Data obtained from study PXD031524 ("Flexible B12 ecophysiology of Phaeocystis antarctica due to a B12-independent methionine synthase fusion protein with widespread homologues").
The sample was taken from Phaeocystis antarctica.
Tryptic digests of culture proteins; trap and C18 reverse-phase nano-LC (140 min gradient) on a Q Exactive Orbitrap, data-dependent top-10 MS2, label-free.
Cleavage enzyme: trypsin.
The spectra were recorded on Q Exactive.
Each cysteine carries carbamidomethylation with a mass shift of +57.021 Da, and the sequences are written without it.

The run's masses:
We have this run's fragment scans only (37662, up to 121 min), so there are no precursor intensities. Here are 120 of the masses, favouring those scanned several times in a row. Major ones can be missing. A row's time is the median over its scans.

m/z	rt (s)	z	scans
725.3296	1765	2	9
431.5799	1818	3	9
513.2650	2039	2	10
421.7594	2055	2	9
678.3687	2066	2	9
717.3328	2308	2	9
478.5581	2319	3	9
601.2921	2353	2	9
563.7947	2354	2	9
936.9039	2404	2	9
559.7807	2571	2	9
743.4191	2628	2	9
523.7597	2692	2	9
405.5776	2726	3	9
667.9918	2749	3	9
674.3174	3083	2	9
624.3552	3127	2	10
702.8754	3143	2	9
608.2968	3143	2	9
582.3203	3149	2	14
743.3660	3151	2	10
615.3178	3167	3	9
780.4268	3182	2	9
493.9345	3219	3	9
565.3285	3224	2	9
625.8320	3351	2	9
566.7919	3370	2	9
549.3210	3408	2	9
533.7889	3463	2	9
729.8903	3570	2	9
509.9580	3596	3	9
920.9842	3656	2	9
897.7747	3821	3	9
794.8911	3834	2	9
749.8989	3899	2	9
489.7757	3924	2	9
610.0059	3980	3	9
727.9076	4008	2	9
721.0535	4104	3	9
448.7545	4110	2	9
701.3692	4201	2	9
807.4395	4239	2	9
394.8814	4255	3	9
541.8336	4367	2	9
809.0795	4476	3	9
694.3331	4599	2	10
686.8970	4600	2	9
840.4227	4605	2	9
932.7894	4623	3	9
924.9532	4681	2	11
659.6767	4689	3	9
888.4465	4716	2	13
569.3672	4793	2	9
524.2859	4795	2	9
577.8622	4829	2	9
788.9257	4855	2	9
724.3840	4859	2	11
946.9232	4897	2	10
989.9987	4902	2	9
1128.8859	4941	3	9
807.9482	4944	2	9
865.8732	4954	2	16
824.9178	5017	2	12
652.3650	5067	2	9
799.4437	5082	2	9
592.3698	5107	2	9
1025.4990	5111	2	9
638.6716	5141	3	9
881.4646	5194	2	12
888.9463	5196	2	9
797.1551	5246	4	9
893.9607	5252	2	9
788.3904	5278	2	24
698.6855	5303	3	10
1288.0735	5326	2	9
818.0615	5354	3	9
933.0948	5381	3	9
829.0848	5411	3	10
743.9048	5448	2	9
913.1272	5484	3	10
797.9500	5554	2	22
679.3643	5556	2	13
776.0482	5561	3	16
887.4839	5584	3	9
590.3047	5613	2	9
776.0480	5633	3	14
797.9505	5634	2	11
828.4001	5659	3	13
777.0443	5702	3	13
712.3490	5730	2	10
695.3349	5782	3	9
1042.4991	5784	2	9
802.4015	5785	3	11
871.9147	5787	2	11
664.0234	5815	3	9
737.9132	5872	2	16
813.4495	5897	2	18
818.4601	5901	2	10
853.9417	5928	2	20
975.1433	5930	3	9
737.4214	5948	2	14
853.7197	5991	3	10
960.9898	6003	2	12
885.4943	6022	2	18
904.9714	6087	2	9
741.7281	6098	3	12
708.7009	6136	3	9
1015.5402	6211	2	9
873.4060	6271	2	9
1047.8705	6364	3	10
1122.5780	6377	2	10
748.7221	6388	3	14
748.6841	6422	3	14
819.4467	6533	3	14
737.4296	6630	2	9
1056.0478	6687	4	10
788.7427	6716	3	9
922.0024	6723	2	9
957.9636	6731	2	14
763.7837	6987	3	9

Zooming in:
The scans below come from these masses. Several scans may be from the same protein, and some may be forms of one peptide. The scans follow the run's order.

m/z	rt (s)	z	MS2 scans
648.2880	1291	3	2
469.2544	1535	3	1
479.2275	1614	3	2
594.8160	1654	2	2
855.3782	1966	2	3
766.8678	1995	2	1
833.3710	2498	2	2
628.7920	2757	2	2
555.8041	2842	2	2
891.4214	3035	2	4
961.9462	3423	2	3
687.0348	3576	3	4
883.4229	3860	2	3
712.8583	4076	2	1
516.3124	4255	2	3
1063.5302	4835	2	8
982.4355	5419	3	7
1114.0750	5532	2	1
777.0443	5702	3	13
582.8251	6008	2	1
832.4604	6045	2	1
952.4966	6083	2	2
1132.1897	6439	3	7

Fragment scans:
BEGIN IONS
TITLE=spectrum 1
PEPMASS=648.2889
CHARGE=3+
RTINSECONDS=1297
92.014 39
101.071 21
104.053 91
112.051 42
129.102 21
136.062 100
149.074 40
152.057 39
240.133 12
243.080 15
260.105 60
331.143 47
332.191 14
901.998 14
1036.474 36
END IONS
Peak labels: none made
Best match: no peptide assigned

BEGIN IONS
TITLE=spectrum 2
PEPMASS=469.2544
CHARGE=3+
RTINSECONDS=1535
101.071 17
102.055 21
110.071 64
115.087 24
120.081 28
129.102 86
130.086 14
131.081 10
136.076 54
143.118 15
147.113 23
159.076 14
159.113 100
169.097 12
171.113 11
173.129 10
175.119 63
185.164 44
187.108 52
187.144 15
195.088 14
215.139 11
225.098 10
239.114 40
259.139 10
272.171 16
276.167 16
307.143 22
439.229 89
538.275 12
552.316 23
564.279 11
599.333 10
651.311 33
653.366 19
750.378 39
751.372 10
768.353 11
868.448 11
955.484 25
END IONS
Peak labels: y1+ +R = 175.119; y2+ +T = 276.167; y3+ +Y = 439.229; y4+ +I = 552.316; y5+ +T = 653.366; y7+ +SQ = 868.448; y8+ +S = 955.484; y2-NH3+ = 259.139; a2+ = 185.164; imm. Q = 101.071; imm. H = 110.071; imm. Y = 136.076
Best match: VLTHSSQTIYTR, 0.99
From: 40S ribosomal protein S25 (PANT1444_LOCUS14758, A0A7S0HUB8)

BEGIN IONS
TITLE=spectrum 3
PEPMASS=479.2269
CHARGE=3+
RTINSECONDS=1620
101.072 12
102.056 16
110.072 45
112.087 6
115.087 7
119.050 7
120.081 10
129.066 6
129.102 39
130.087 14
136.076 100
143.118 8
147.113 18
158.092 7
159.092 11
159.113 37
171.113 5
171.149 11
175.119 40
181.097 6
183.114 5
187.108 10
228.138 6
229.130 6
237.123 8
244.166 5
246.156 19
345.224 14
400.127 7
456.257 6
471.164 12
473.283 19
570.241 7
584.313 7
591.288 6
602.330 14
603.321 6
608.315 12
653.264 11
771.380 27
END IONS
Peak labels: y1+ +R = 175.119; y2+ +A = 246.156; y3+ +V = 345.224; y4+ +Q = 473.283; y5+ +E = 602.330; b3+ +DM[Oxidation]H = 400.127; b4+ +A = 471.164; b5+ +V = 570.241; y1-NH3+ = 158.092; y2-NH3+ = 229.130; y4-NH3+ = 456.257; y5-H2O+ = 584.313; b6-H2O+ = 653.264; internal-AV-CO = 143.118; internal-AV = 171.113; imm. Q = 101.072; imm. E = 102.056; imm. H = 110.072; imm. R-NH3 = 112.087; imm. Y = 136.076
Best match: DM[Oxidation]HAVTYEQVAR, 0.99
From: Uncharacterized protein (PANT1444_LOCUS19508, A0A7S0I1W4)

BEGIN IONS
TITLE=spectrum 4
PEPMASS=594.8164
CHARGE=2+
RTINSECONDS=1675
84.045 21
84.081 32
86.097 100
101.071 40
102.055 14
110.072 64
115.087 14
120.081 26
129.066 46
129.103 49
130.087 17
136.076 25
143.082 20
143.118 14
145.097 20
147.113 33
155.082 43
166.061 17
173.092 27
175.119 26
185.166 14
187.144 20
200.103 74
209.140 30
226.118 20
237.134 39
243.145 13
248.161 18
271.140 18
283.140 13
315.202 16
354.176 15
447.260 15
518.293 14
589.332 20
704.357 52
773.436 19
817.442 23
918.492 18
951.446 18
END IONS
Peak labels: y1+ +K = 147.113; y2+ +T = 248.161; y4+ +AQ = 447.260; y5+ +A = 518.293; y6+ +A = 589.332; y7+ +D = 704.357; y8+ +I = 817.442; y9+ +T = 918.492; b2+ +GA = 129.066; b3+ +A = 200.103; b4+ +A = 271.140; y1-H2O+ = 129.103; y1-NH3+ = 130.087; b5-H2O+ = 354.176; a2+ = 101.071; a4+ = 243.145; internal-AA-CO = 115.087; internal-AA = 143.082; internal-AT-CO = 145.097; internal-AT-H2O = 155.082; internal-AT = 173.092; imm. Q-NH3 = 84.045; imm. K-NH3 = 84.081; imm. L/I = 86.097
Best match: GAAATIDAAAQTK, 0.99
From: Uncharacterized protein (PANT1444_LOCUS19508, A0A7S0I1W4)

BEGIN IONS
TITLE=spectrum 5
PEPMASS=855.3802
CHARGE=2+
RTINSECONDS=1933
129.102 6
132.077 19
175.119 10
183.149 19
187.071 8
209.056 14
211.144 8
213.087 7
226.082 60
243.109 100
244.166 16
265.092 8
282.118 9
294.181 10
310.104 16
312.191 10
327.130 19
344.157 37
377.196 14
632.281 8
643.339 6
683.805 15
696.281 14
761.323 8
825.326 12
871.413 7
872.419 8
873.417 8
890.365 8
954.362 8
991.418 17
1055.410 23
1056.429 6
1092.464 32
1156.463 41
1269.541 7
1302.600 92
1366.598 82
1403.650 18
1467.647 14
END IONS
Peak labels: y1+ +R = 175.119; y3+ +MA = 377.196; y6+ +GM[Oxidation]D = 696.281; y7+ +E = 825.326; y8+ +E = 954.362; y9+ +T = 1055.410; y10+ +T = 1156.463; y11+ +I = 1269.541; y12+ +P = 1366.598; y12++ = 683.805; y13+ +T = 1467.647; b2+ +NQ = 243.109; b3+ +T = 344.157; y6-CH4SO+ = 632.281; y7-CH4SO+ = 761.323; y8-CH4SO+ = 890.365; y9-CH4SO+ = 991.418; y10-CH4SO+ = 1092.464; y12-CH4SO+ = 1302.600; y13-CH4SO+ = 1403.650; b2-NH3+ = 226.082; b3-NH3+ = 327.130; internal-PI-CO = 183.149; internal-EG = 187.071; internal-PI = 211.144; internal-TPI-H2O = 294.181; internal-TPI = 312.191
Best match: NQTPITTEEGM[Oxidation]DMAR, 0.95
From: a variant or close relative of Uncharacterized protein (PANT1444_LOCUS16950, A0A7S0F3M7)

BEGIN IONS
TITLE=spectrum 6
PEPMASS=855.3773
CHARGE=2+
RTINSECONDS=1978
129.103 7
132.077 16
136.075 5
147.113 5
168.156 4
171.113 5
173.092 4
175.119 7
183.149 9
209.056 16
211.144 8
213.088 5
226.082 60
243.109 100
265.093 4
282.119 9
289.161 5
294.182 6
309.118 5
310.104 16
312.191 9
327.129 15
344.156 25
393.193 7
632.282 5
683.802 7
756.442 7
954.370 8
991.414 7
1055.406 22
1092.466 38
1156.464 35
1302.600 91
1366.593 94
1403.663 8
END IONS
Same precursor as scan 5. A modification may sit on another residue here, which would move the fragments between the two sites. Recurring here: scan 5's b2+, b3+, y1+, y8+, y9+, y10+, y12+ and y12++.
Peak labels: y1+ +R = 175.119; y3+ +M[Oxidation]A = 393.193; y8+ = 954.370; y9+ +T = 1055.406; y10+ +T = 1156.464; y12+ +PI = 1366.593; y12++ = 683.802; b2+ +NQ = 243.109; b3+ +T = 344.156; y6-CH4SO+ = 632.282; y9-CH4SO+ = 991.414; y10-CH4SO+ = 1092.466; y12-CH4SO+ = 1302.600; b2-NH3+ = 226.082; b3-NH3+ = 327.129; internal-PI-CO = 183.149; internal-PI = 211.144; internal-TPI-H2O = 294.182; internal-TPI = 312.191
Best match: NQTPITTEEGMDM[Oxidation]AR, 0.90 / NQTPITTEEGM[Oxidation]DMAR, 0.10
The doubt is over which residue is modified.
From: a variant or close relative of Uncharacterized protein (PANT1444_LOCUS16950, A0A7S0F3M7)

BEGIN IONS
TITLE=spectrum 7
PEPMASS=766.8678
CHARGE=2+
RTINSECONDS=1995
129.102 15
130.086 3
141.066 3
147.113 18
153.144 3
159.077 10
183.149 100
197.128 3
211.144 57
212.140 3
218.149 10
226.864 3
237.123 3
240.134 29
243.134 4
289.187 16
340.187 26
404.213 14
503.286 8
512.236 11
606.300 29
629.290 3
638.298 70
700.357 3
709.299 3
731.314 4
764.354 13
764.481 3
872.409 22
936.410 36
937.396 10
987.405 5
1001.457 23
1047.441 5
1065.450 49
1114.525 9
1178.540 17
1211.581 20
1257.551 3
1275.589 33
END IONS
Peak labels: y1+ +K = 147.113; y2+ +A = 218.149; y3+ +A = 289.187; y4+ +D = 404.213; y5+ +V = 503.286; y7+ +NM[Oxidation] = 764.354; y9+ +GD = 936.410; y10+ +E = 1065.450; y11+ +L = 1178.540; y12+ +P = 1275.589; y12++ = 638.298; b2+ +AS = 159.077; y1-H2O+ = 129.102; y1-NH3+ = 130.086; y7-CH4SO+ = 700.357; y9-CH4SO+ = 872.409; y10-CH4SO+ = 1001.457; y10-H2O+ = 1047.441; y12-CH4SO++ = 606.300; y12-H2O++ = 629.290; b2-H2O+ = 141.066; b3-H2O+ = 240.134; internal-PL-CO = 183.149; internal-VP = 197.128; internal-PL = 211.144; internal-LE = 243.134; internal-PLE = 340.187; internal-PLEGD = 512.236
Best match: ASVPLEGDNM[Oxidation]VDAAK, 0.99
From: Uncharacterized protein (PANT1444_LOCUS14350, A0A7S0EX36)

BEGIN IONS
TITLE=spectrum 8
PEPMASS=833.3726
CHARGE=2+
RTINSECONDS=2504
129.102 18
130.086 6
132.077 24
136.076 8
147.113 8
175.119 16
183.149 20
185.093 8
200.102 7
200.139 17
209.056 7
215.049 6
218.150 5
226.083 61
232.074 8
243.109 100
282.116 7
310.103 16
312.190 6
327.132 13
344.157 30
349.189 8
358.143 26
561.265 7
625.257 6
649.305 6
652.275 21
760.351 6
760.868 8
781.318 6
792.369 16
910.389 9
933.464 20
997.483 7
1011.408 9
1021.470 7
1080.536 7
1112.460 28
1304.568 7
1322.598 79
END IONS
Peak labels: y1+ +K = 147.113; y2+ +A = 218.150; y3+ +M = 349.189; y6+ +GMD = 652.275; y7+ +E = 781.318; y9+ +TE = 1011.408; y10+ +T = 1112.460; y12+ +PI = 1322.598; b2+ +NQ = 243.109; b3+ +T = 344.157; y1-H2O+ = 129.102; y1-NH3+ = 130.086; y2-H2O+ = 200.139; y12-H2O+ = 1304.568; b2-NH3+ = 226.083; b3-NH3+ = 327.132; internal-TPI = 312.190
Best match: NQTPITTEEGMDMAK, 0.90
From: Uncharacterized protein (PANT1444_LOCUS16950, A0A7S0F3M7)

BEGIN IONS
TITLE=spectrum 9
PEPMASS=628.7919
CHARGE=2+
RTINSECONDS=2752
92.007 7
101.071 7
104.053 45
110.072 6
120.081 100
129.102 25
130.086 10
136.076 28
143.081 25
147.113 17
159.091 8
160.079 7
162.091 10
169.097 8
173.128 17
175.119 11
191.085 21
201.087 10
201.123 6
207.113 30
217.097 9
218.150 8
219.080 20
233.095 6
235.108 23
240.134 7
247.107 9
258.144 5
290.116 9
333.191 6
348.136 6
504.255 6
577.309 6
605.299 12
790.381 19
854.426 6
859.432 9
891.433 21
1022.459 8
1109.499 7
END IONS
Peak labels: y1+ +K = 147.113; y2+ +W = 333.191; y4+ +GN = 504.255; y5+ +T = 605.299; y7+ +GQ = 790.381; y8+ +T = 891.433; y9+ +M = 1022.459; y10+ +S = 1109.499; b2+ +FS = 235.108; y1-H2O+ = 129.102; y1-NH3+ = 130.086; b2-H2O+ = 217.097; b3-H2O+ = 348.136; a2+ = 207.113; internal-SM-CO = 191.085; internal-SM = 219.080; internal-MT = 233.095; internal-MTG = 290.116; imm. Q = 101.071; imm. M = 104.053; imm. F = 120.081; imm. W = 159.091
Best match: FSMTGQTGNWK, 0.99
From: Uncharacterized protein (PANT1444_LOCUS7312, A0A7S0EDG0)

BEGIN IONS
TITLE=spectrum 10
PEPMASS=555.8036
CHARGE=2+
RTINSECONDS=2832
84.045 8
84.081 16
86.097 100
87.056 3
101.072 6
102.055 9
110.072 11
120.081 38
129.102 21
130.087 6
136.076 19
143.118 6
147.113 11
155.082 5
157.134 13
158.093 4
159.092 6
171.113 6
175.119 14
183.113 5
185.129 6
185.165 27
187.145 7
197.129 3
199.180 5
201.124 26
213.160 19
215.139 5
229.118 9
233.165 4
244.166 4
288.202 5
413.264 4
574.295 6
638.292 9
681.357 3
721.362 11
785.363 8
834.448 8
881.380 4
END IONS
Peak labels: y1+ +R = 175.119; y5+ = 638.292; y6+ +F = 785.363; b2+ +VL = 213.160; y1-NH3+ = 158.093; y5-CH4SO+ = 574.295; y6-CH4SO+ = 721.362; y7-CH4SO+ = 834.448; a2+ = 185.165; imm. Q-NH3 = 84.045; imm. L/I = 86.097; imm. Q = 101.072; imm. F = 120.081
Best match: VLIFSQM[Oxidation]TR, 0.99
From: Uncharacterized protein (PANT1444_LOCUS11522, A0A7S0EPI9)

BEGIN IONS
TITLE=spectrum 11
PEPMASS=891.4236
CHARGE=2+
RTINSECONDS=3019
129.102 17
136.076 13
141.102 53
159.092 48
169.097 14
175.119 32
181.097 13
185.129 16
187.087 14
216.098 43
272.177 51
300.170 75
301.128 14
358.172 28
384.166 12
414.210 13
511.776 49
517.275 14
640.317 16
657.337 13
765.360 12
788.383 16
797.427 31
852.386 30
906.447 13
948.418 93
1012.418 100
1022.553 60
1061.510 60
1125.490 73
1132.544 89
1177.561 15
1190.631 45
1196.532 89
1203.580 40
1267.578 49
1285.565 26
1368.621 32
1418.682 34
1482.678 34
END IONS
Peak labels: y1+ +R = 175.119; y5+ = 517.275; y7+ +TM[Oxidation] = 765.360; y8+ +S = 852.386; y9+ +C = 1012.418; y10+ +I = 1125.490; y11+ +A = 1196.532; y12+ +A = 1267.578; y13+ +T = 1368.621; y14+ +N = 1482.678; b2+ +LW = 300.170; b3+ +N = 414.210; b6+ +TAA = 657.337; y8-CH4SO+ = 788.383; y9-CH4SO+ = 948.418; y10-CH4SO+ = 1061.510; y11-CH4SO+ = 1132.544; y12-CH4SO+ = 1203.580; b6-NH3+ = 640.317; a2+ = 272.177; internal-AI = 185.129; internal-NT = 216.098; internal-WN = 301.128; internal-NTAA = 358.172; imm. W = 159.092
Best match: LWNTAAICSTM[Oxidation]GPSTR, 0.99
From: Ribosomal protein (PANT1444_LOCUS6921, A0A7S0EE90)

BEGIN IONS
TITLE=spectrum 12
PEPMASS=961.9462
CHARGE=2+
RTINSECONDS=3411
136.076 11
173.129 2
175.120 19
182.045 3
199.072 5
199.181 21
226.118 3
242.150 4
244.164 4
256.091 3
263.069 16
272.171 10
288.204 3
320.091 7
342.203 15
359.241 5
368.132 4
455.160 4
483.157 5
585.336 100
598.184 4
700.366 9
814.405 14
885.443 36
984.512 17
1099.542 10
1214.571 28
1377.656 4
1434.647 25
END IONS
Peak labels: y1+ +R = 175.120; y2+ +L = 288.204; y3+ +A = 359.241; y5+ +PE = 585.336; y6+ +D = 700.366; y7+ +N = 814.405; y8+ +A = 885.443; y9+ +V = 984.512; y10+ +D = 1099.542; y11+ +D = 1214.571; y13+ +GY = 1434.647; b3+ +LID = 342.203; a2+ = 199.181; internal-DM[Oxidation] = 263.069; internal-DM[Oxidation]G = 320.091; internal-DM[Oxidation]GY = 483.157; imm. Y = 136.076
Best match: LIDM[Oxidation]GYDDVANDPEALR, 0.99
From: 2-isopropylmalate synthase (PANT1444_LOCUS5133, A0A7S0E825)

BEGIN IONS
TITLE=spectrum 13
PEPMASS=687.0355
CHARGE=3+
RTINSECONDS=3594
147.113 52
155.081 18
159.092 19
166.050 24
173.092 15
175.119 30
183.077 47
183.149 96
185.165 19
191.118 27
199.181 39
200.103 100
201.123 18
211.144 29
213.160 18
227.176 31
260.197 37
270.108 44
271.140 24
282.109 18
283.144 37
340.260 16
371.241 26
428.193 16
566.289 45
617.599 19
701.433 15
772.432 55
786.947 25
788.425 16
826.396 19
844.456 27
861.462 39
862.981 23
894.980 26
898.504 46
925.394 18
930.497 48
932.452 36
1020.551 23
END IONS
Peak labels: y1+ +K = 147.113; y2+ +L = 260.197; y15++ = 786.947; y16++ +D = 844.456; y17++ +T = 894.980; y18++ +A = 930.497; b2+ +AQ = 200.103; b3+ +A = 271.140; y17-CH4SO++ = 862.981; y18-CH4SO++ = 898.504; b2-NH3+ = 183.077
Best match: AQATDSGM[Oxidation]AIRPLTAAEVLK, 0.90
From: ABC transporter domain-containing protein (PANT1444_LOCUS4614, A0A7S0E6W2)

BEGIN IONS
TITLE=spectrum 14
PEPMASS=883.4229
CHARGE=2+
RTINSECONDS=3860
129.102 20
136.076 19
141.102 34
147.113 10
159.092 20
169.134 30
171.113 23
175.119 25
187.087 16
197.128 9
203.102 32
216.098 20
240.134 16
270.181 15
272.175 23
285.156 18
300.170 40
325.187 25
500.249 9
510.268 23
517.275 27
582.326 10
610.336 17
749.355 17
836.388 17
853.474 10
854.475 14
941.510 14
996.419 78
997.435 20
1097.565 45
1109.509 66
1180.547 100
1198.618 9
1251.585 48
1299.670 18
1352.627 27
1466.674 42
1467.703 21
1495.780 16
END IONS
Relative to scan 11, this peptide measures about 16.00 Da lighter. Shared peaks include scan 11's b2+, y1+ and y5+. Shifted by that mass: that scan's y7+ to 749.355, y8+ to 836.388, y9+ to 996.419, y10+ to 1109.509, y11+ to 1180.547.
Peak labels: y1+ +R = 175.119; y5+ = 517.275; y7+ +TM = 749.355; y8+ +S = 836.388; y9+ +C = 996.419; y10+ +I = 1109.509; y11+ +A = 1180.547; y12+ +A = 1251.585; y13+ +T = 1352.627; y14+ +N = 1466.674; b2+ +LW = 300.170; y5-NH3+ = 500.249; a2+ = 272.175; internal-NT = 216.098; imm. W = 159.092
Best match: LWNTAAICSTMGPSTR, 0.99
From: Ribosomal protein (PANT1444_LOCUS6921, A0A7S0EE90)

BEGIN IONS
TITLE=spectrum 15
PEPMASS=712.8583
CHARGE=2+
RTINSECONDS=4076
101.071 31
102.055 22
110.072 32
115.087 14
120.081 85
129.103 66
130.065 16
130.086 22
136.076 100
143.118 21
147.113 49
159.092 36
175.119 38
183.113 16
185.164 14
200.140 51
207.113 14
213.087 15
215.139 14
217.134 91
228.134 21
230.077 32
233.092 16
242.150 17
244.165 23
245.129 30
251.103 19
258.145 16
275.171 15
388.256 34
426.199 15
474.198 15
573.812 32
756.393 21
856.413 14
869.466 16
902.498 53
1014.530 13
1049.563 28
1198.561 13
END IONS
Peak labels: y1+ +K = 147.113; y2+ +Q = 275.171; y3+ +L = 388.256; y9+ = 902.498; y10+ +F = 1049.563; y11++ +P = 573.812; y1-H2O+ = 129.103; y1-NH3+ = 130.086; y2-NH3+ = 258.145; a2+ = 251.103; internal-GGD = 230.077; internal-PFGGD = 474.198; imm. Q = 101.071; imm. F = 120.081; imm. Y = 136.076
Best match: YDPFGGDTAILQK, 0.99
From: Uncharacterized protein (PANT1444_LOCUS7366, A0A7S0EDW0)

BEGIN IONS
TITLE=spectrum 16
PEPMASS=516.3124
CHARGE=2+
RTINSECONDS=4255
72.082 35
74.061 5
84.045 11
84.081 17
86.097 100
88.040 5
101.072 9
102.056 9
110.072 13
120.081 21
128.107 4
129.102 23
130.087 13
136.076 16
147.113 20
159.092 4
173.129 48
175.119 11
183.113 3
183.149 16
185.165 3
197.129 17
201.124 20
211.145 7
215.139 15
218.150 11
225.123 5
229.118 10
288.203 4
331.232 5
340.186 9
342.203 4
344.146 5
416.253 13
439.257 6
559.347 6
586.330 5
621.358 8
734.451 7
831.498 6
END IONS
Peak labels: y1+ +K = 147.113; y5+ = 621.358; y6+ +L = 734.451; y7+ +P = 831.498; y7++ = 416.253; b2+ +TV = 201.124; y1-H2O+ = 129.102; y1-NH3+ = 130.087; b2-H2O+ = 183.113; a1+ = 74.061; a2+ = 173.129; internal-PL-CO = 183.149; internal-VP = 197.129; internal-PL = 211.145; internal-EV = 229.118; internal-PLE = 340.186; internal-LEV = 342.203; internal-VPLE = 439.257; imm. V = 72.082; imm. E-H2O = 84.045; imm. K-NH3 = 84.081; imm. L/I = 86.097; imm. E = 102.056; imm. F = 120.081
Best match: TVPLEVFVK, 0.99
From: peptidylprolyl isomerase (PANT1444_LOCUS7498, A0A7S0EE94)

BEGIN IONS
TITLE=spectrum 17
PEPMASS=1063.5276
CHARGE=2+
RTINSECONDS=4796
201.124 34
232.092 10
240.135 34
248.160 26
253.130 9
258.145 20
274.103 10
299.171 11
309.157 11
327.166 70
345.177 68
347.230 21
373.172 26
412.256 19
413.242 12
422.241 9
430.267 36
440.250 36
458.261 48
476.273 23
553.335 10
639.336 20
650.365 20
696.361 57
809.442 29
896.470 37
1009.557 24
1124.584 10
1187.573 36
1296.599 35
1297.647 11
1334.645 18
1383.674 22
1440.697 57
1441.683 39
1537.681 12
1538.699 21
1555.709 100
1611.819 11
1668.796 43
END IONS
Peak labels: y2+ +TK = 248.160; y3+ +V = 347.230; y4+ +E = 476.273; y5+ +Y = 639.336; y6+ +G = 696.361; y7+ +L = 809.442; y8+ +S = 896.470; y9+ +L = 1009.557; y10+ +D = 1124.584; y13+ +SGD = 1383.674; y14+ +G = 1440.697; y15+ +D = 1555.709; y16+ +I = 1668.796; b2+ +LS = 201.124; b3+ +G = 258.145; b4+ +S = 345.177; b5+ +L = 458.261; y15-NH3+ = 1538.699; b3-H2O+ = 240.135; b4-H2O+ = 327.166; b5-H2O+ = 440.250; b6-H2O+ = 553.335; a5+ = 430.267; internal-SGS = 232.092; internal-IDGS = 373.172
Best match: LSGSLIDGSGDDLSLGYEVTK, 0.99
From: Uncharacterized protein (PANT1444_LOCUS14350, A0A7S0EX36)

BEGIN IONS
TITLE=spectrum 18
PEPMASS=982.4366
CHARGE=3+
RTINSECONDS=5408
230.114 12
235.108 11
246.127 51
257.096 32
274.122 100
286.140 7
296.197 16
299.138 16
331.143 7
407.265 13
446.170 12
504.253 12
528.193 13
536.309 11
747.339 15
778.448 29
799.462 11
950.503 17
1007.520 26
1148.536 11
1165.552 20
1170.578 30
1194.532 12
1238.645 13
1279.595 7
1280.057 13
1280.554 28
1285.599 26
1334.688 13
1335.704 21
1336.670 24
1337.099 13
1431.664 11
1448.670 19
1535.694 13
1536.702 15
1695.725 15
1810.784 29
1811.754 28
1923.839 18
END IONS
Peak labels: y3+ +FIK = 407.265; y4+ +E = 536.309; y6+ +NK = 778.448; y8+ +ND = 1007.520; y8++ = 504.253; y9+ +Y = 1170.578; y10+ +D = 1285.599; y11+ +Y = 1448.670; y12+ +S = 1535.694; y13+ +C = 1695.725; y14+ +D = 1810.784; y15+ +L = 1923.839; y21++ = 1280.057; b2+ +LC = 274.122; y11-NH3+ = 1431.664; a2+ = 246.127; internal-TQ = 230.114; internal-FS = 235.108; internal-LGD = 286.140; internal-CLG = 331.143; internal-CLGD = 446.170; y21++ M+1 = 1280.554; y12+ M+1 = 1536.702
Best match: LCLGDFSTQLDCSYDYNDNKEFIK, 0.99
From: Uncharacterized protein (PANT1444_LOCUS14350, A0A7S0EX36)

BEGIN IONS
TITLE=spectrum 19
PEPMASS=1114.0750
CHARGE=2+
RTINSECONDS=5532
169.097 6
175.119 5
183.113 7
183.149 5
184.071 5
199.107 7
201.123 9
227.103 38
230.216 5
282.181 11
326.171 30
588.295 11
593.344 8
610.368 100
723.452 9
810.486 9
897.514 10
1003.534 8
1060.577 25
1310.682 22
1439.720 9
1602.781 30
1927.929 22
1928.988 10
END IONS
Peak labels: y1+ +R = 175.119; y5+ = 610.368; y6+ +L = 723.452; y7+ +S = 810.486; y8+ +S = 897.514; y9+ +Y = 1060.577; y11+ +SY = 1310.682; y12+ +E = 1439.720; y13+ +Y = 1602.781; y16+ +PEV = 1927.929; b2+ +VT = 201.123; y5-NH3+ = 593.344; b2-H2O+ = 183.113; b3-H2O+ = 282.181; internal-PE-CO = 199.107; internal-PE = 227.103; internal-VPE = 326.171
Best match: VTVPEVYESYYSSLPPLQR, 0.99
From: Uncharacterized protein (PANT1444_LOCUS19508, A0A7S0I1W4)

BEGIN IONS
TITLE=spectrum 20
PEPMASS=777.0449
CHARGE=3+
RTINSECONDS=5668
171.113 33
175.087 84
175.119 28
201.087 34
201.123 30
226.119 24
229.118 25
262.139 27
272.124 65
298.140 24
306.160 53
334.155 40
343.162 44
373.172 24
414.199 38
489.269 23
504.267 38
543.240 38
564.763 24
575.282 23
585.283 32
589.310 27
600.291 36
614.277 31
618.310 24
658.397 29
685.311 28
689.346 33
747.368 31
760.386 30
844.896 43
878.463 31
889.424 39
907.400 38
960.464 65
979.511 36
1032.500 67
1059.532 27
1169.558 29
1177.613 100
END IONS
Peak labels: y5+ = 489.269; y6+ +E = 618.310; y7+ +A = 689.346; y8+ +A = 760.386; y9+ +E = 889.424; y10+ +A = 960.464; y11+ +V = 1059.532; b3+ +AAE = 272.124; b4+ +A = 343.162; b5+ +A = 414.199; b6+ +E = 543.240; b7+ +A = 614.277; b8+ +A = 685.311; y2-NH3+ = 201.123; internal-ATAE = 373.172
Best match: AAEAAEAAATAEAAAVAEAAEAAEAK, 0.99
From: Uncharacterized protein (PANT1444_LOCUS12415, A0A7S0ESU8)
Likely co-fragmented peptide: NKIDEFCLEPTTFQVLEDK (3+, m/z 776.05): y2+ = 262.139; y4+ = 504.267; b6+ = 747.368; y7+ = 878.463; b7+ = 907.400; y8+ = 979.511; y10+ = 1177.613

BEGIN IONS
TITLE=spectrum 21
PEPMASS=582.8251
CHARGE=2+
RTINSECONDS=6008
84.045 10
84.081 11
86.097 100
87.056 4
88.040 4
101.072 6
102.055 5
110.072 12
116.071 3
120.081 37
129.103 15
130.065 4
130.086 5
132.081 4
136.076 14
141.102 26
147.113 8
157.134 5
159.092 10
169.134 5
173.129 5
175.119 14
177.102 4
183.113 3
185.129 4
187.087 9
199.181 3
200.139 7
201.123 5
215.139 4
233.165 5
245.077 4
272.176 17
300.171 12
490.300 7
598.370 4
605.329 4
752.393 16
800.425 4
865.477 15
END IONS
Peak labels: y1+ +R = 175.119; y4+ +TTL = 490.300; y5+ +D = 605.329; y6+ +F = 752.393; y7+ +I = 865.477; b2+ +LW = 300.171; a2+ = 272.176; internal-TL = 215.139; imm. L/I = 86.097; imm. D = 88.040; imm. F = 120.081; imm. W = 159.092
Best match: LWIFDTTLR, 0.99
From: 2-isopropylmalate synthase (PANT1444_LOCUS5133, A0A7S0E825)

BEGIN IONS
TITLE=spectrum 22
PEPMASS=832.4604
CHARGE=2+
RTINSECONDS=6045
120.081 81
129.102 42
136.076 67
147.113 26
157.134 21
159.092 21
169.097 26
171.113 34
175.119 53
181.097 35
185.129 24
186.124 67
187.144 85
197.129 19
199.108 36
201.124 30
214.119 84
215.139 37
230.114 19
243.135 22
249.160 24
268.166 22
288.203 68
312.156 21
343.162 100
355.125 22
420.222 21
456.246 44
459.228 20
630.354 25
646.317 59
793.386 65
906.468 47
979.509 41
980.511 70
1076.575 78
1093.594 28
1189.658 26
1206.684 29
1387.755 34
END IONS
Peak labels: y1+ +R = 175.119; y4+ +GTS = 420.222; y6+ +PE = 646.317; y7+ +F = 793.386; y8+ +L = 906.468; y10+ +GL = 1076.575; y11+ +I = 1189.658; y13+ +PT = 1387.755; a2+ = 249.160; imm. F = 120.081; imm. Y = 136.076
Best match: LYPTIGLLFPEGTSR, 0.99
From: V-type proton ATPase subunit (PANT1444_LOCUS169, A0A7S0DV04)

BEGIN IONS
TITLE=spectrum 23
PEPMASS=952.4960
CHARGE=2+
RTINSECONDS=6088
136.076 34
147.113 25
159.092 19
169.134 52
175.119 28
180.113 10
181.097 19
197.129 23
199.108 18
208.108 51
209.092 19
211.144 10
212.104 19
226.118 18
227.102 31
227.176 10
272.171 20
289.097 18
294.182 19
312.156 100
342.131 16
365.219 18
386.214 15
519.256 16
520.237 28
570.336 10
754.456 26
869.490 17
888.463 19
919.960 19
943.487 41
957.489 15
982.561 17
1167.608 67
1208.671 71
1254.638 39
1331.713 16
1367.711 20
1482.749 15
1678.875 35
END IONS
Peak labels: y1+ +K = 147.113; y2+ +F = 294.182; y3+ +A = 365.219; y10+ = 1167.608; y11+ +S = 1254.638; y12+ +L = 1367.711; y13+ +D = 1482.749; y15+ +PV = 1678.875; y16++ +P = 888.463; b2+ +QP = 226.118; b2-H2O+ = 208.108; b2-NH3+ = 209.092; b5-H2O+ = 519.256; b5-NH3+ = 520.237; prec-H2O++ = 943.487; internal-PV-CO = 169.134; internal-PV = 197.129; internal-PI = 211.144; internal-PVD = 312.156; imm. Y = 136.076
Best match: QPPVDLSPIQSYVDAFK, 0.99
From: aspartate--tRNA ligase (PANT1444_LOCUS3951, A0A7S0E675)

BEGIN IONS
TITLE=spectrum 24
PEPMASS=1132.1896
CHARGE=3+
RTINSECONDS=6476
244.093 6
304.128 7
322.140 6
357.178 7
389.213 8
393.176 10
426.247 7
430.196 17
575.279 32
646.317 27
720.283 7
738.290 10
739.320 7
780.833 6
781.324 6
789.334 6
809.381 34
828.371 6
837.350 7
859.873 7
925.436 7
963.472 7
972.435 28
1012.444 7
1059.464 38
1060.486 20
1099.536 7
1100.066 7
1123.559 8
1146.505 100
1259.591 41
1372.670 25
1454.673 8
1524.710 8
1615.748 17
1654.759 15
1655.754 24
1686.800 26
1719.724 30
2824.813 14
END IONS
Peak labels: none made
Best match: unknown

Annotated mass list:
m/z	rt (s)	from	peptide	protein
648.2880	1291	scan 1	not assigned	-
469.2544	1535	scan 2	VLTHSSQTIYTR	40S ribosomal protein S25 (A0A7S0HUB8)
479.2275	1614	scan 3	DM[Oxidation]HAVTYEQVAR	Uncharacterized protein (A0A7S0I1W4)
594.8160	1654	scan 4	GAAATIDAAAQTK	Uncharacterized protein (A0A7S0I1W4)
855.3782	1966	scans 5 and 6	NQTPITTEEGM[Oxidation]DMAR	a variant or close relative of Uncharacterized protein (A0A7S0F3M7)
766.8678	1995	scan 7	ASVPLEGDNM[Oxidation]VDAAK	Uncharacterized protein (A0A7S0EX36)
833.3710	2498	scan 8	NQTPITTEEGMDMAK	Uncharacterized protein (A0A7S0F3M7)
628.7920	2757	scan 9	FSMTGQTGNWK	Uncharacterized protein (A0A7S0EDG0)
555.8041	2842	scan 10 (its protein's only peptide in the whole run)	VLIFSQM[Oxidation]TR	Uncharacterized protein (A0A7S0EPI9) (rests on one peptide)
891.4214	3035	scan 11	LWNTAAICSTM[Oxidation]GPSTR	Ribosomal protein (A0A7S0EE90)
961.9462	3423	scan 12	LIDM[Oxidation]GYDDVANDPEALR	2-isopropylmalate synthase (A0A7S0E825)
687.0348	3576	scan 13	AQATDSGM[Oxidation]AIRPLTAAEVLK	ABC transporter domain-containing protein (A0A7S0E6W2)
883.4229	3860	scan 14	LWNTAAICSTMGPSTR	Ribosomal protein (A0A7S0EE90)
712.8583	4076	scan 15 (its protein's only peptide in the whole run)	YDPFGGDTAILQK	Uncharacterized protein (A0A7S0EDW0) (rests on one peptide)
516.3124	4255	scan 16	TVPLEVFVK	peptidylprolyl isomerase (A0A7S0EE94)
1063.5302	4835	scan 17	LSGSLIDGSGDDLSLGYEVTK	Uncharacterized protein (A0A7S0EX36)
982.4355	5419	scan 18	LCLGDFSTQLDCSYDYNDNKEFIK	Uncharacterized protein (A0A7S0EX36)
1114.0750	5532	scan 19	VTVPEVYESYYSSLPPLQR	Uncharacterized protein (A0A7S0I1W4)
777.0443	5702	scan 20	AAEAAEAAATAEAAAVAEAAEAAEAK	Uncharacterized protein (A0A7S0ESU8)
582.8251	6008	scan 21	LWIFDTTLR	2-isopropylmalate synthase (A0A7S0E825)
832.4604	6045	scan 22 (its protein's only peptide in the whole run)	LYPTIGLLFPEGTSR	V-type proton ATPase subunit (A0A7S0DV04) (rests on one peptide)
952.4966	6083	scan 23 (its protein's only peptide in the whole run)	QPPVDLSPIQSYVDAFK	aspartate--tRNA ligase (A0A7S0E675) (rests on one peptide)
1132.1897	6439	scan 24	not assigned	-

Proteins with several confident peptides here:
- Scans 3, 4 and 19: 3 peptides of Uncharacterized protein (PANT1444_LOCUS19508, A0A7S0I1W4). These scans cover residues 35-53, 311-322 and 330-342 of its 557 residues.
- Scans 5, 6 and 8: 2 peptides of Uncharacterized protein (PANT1444_LOCUS16950, A0A7S0F3M7) or of its close relatives.
- Scans 7, 17 and 18: 3 peptides of Uncharacterized protein (PANT1444_LOCUS14350, A0A7S0EX36). These scans cover residues 59-82, 86-106 and 237-251 of its 260 residues.
- Scans 12 and 21: 2 peptides of 2-isopropylmalate synthase (PANT1444_LOCUS5133, A0A7S0E825). These scans cover residues 48-56 and 393-409 of its 612 residues.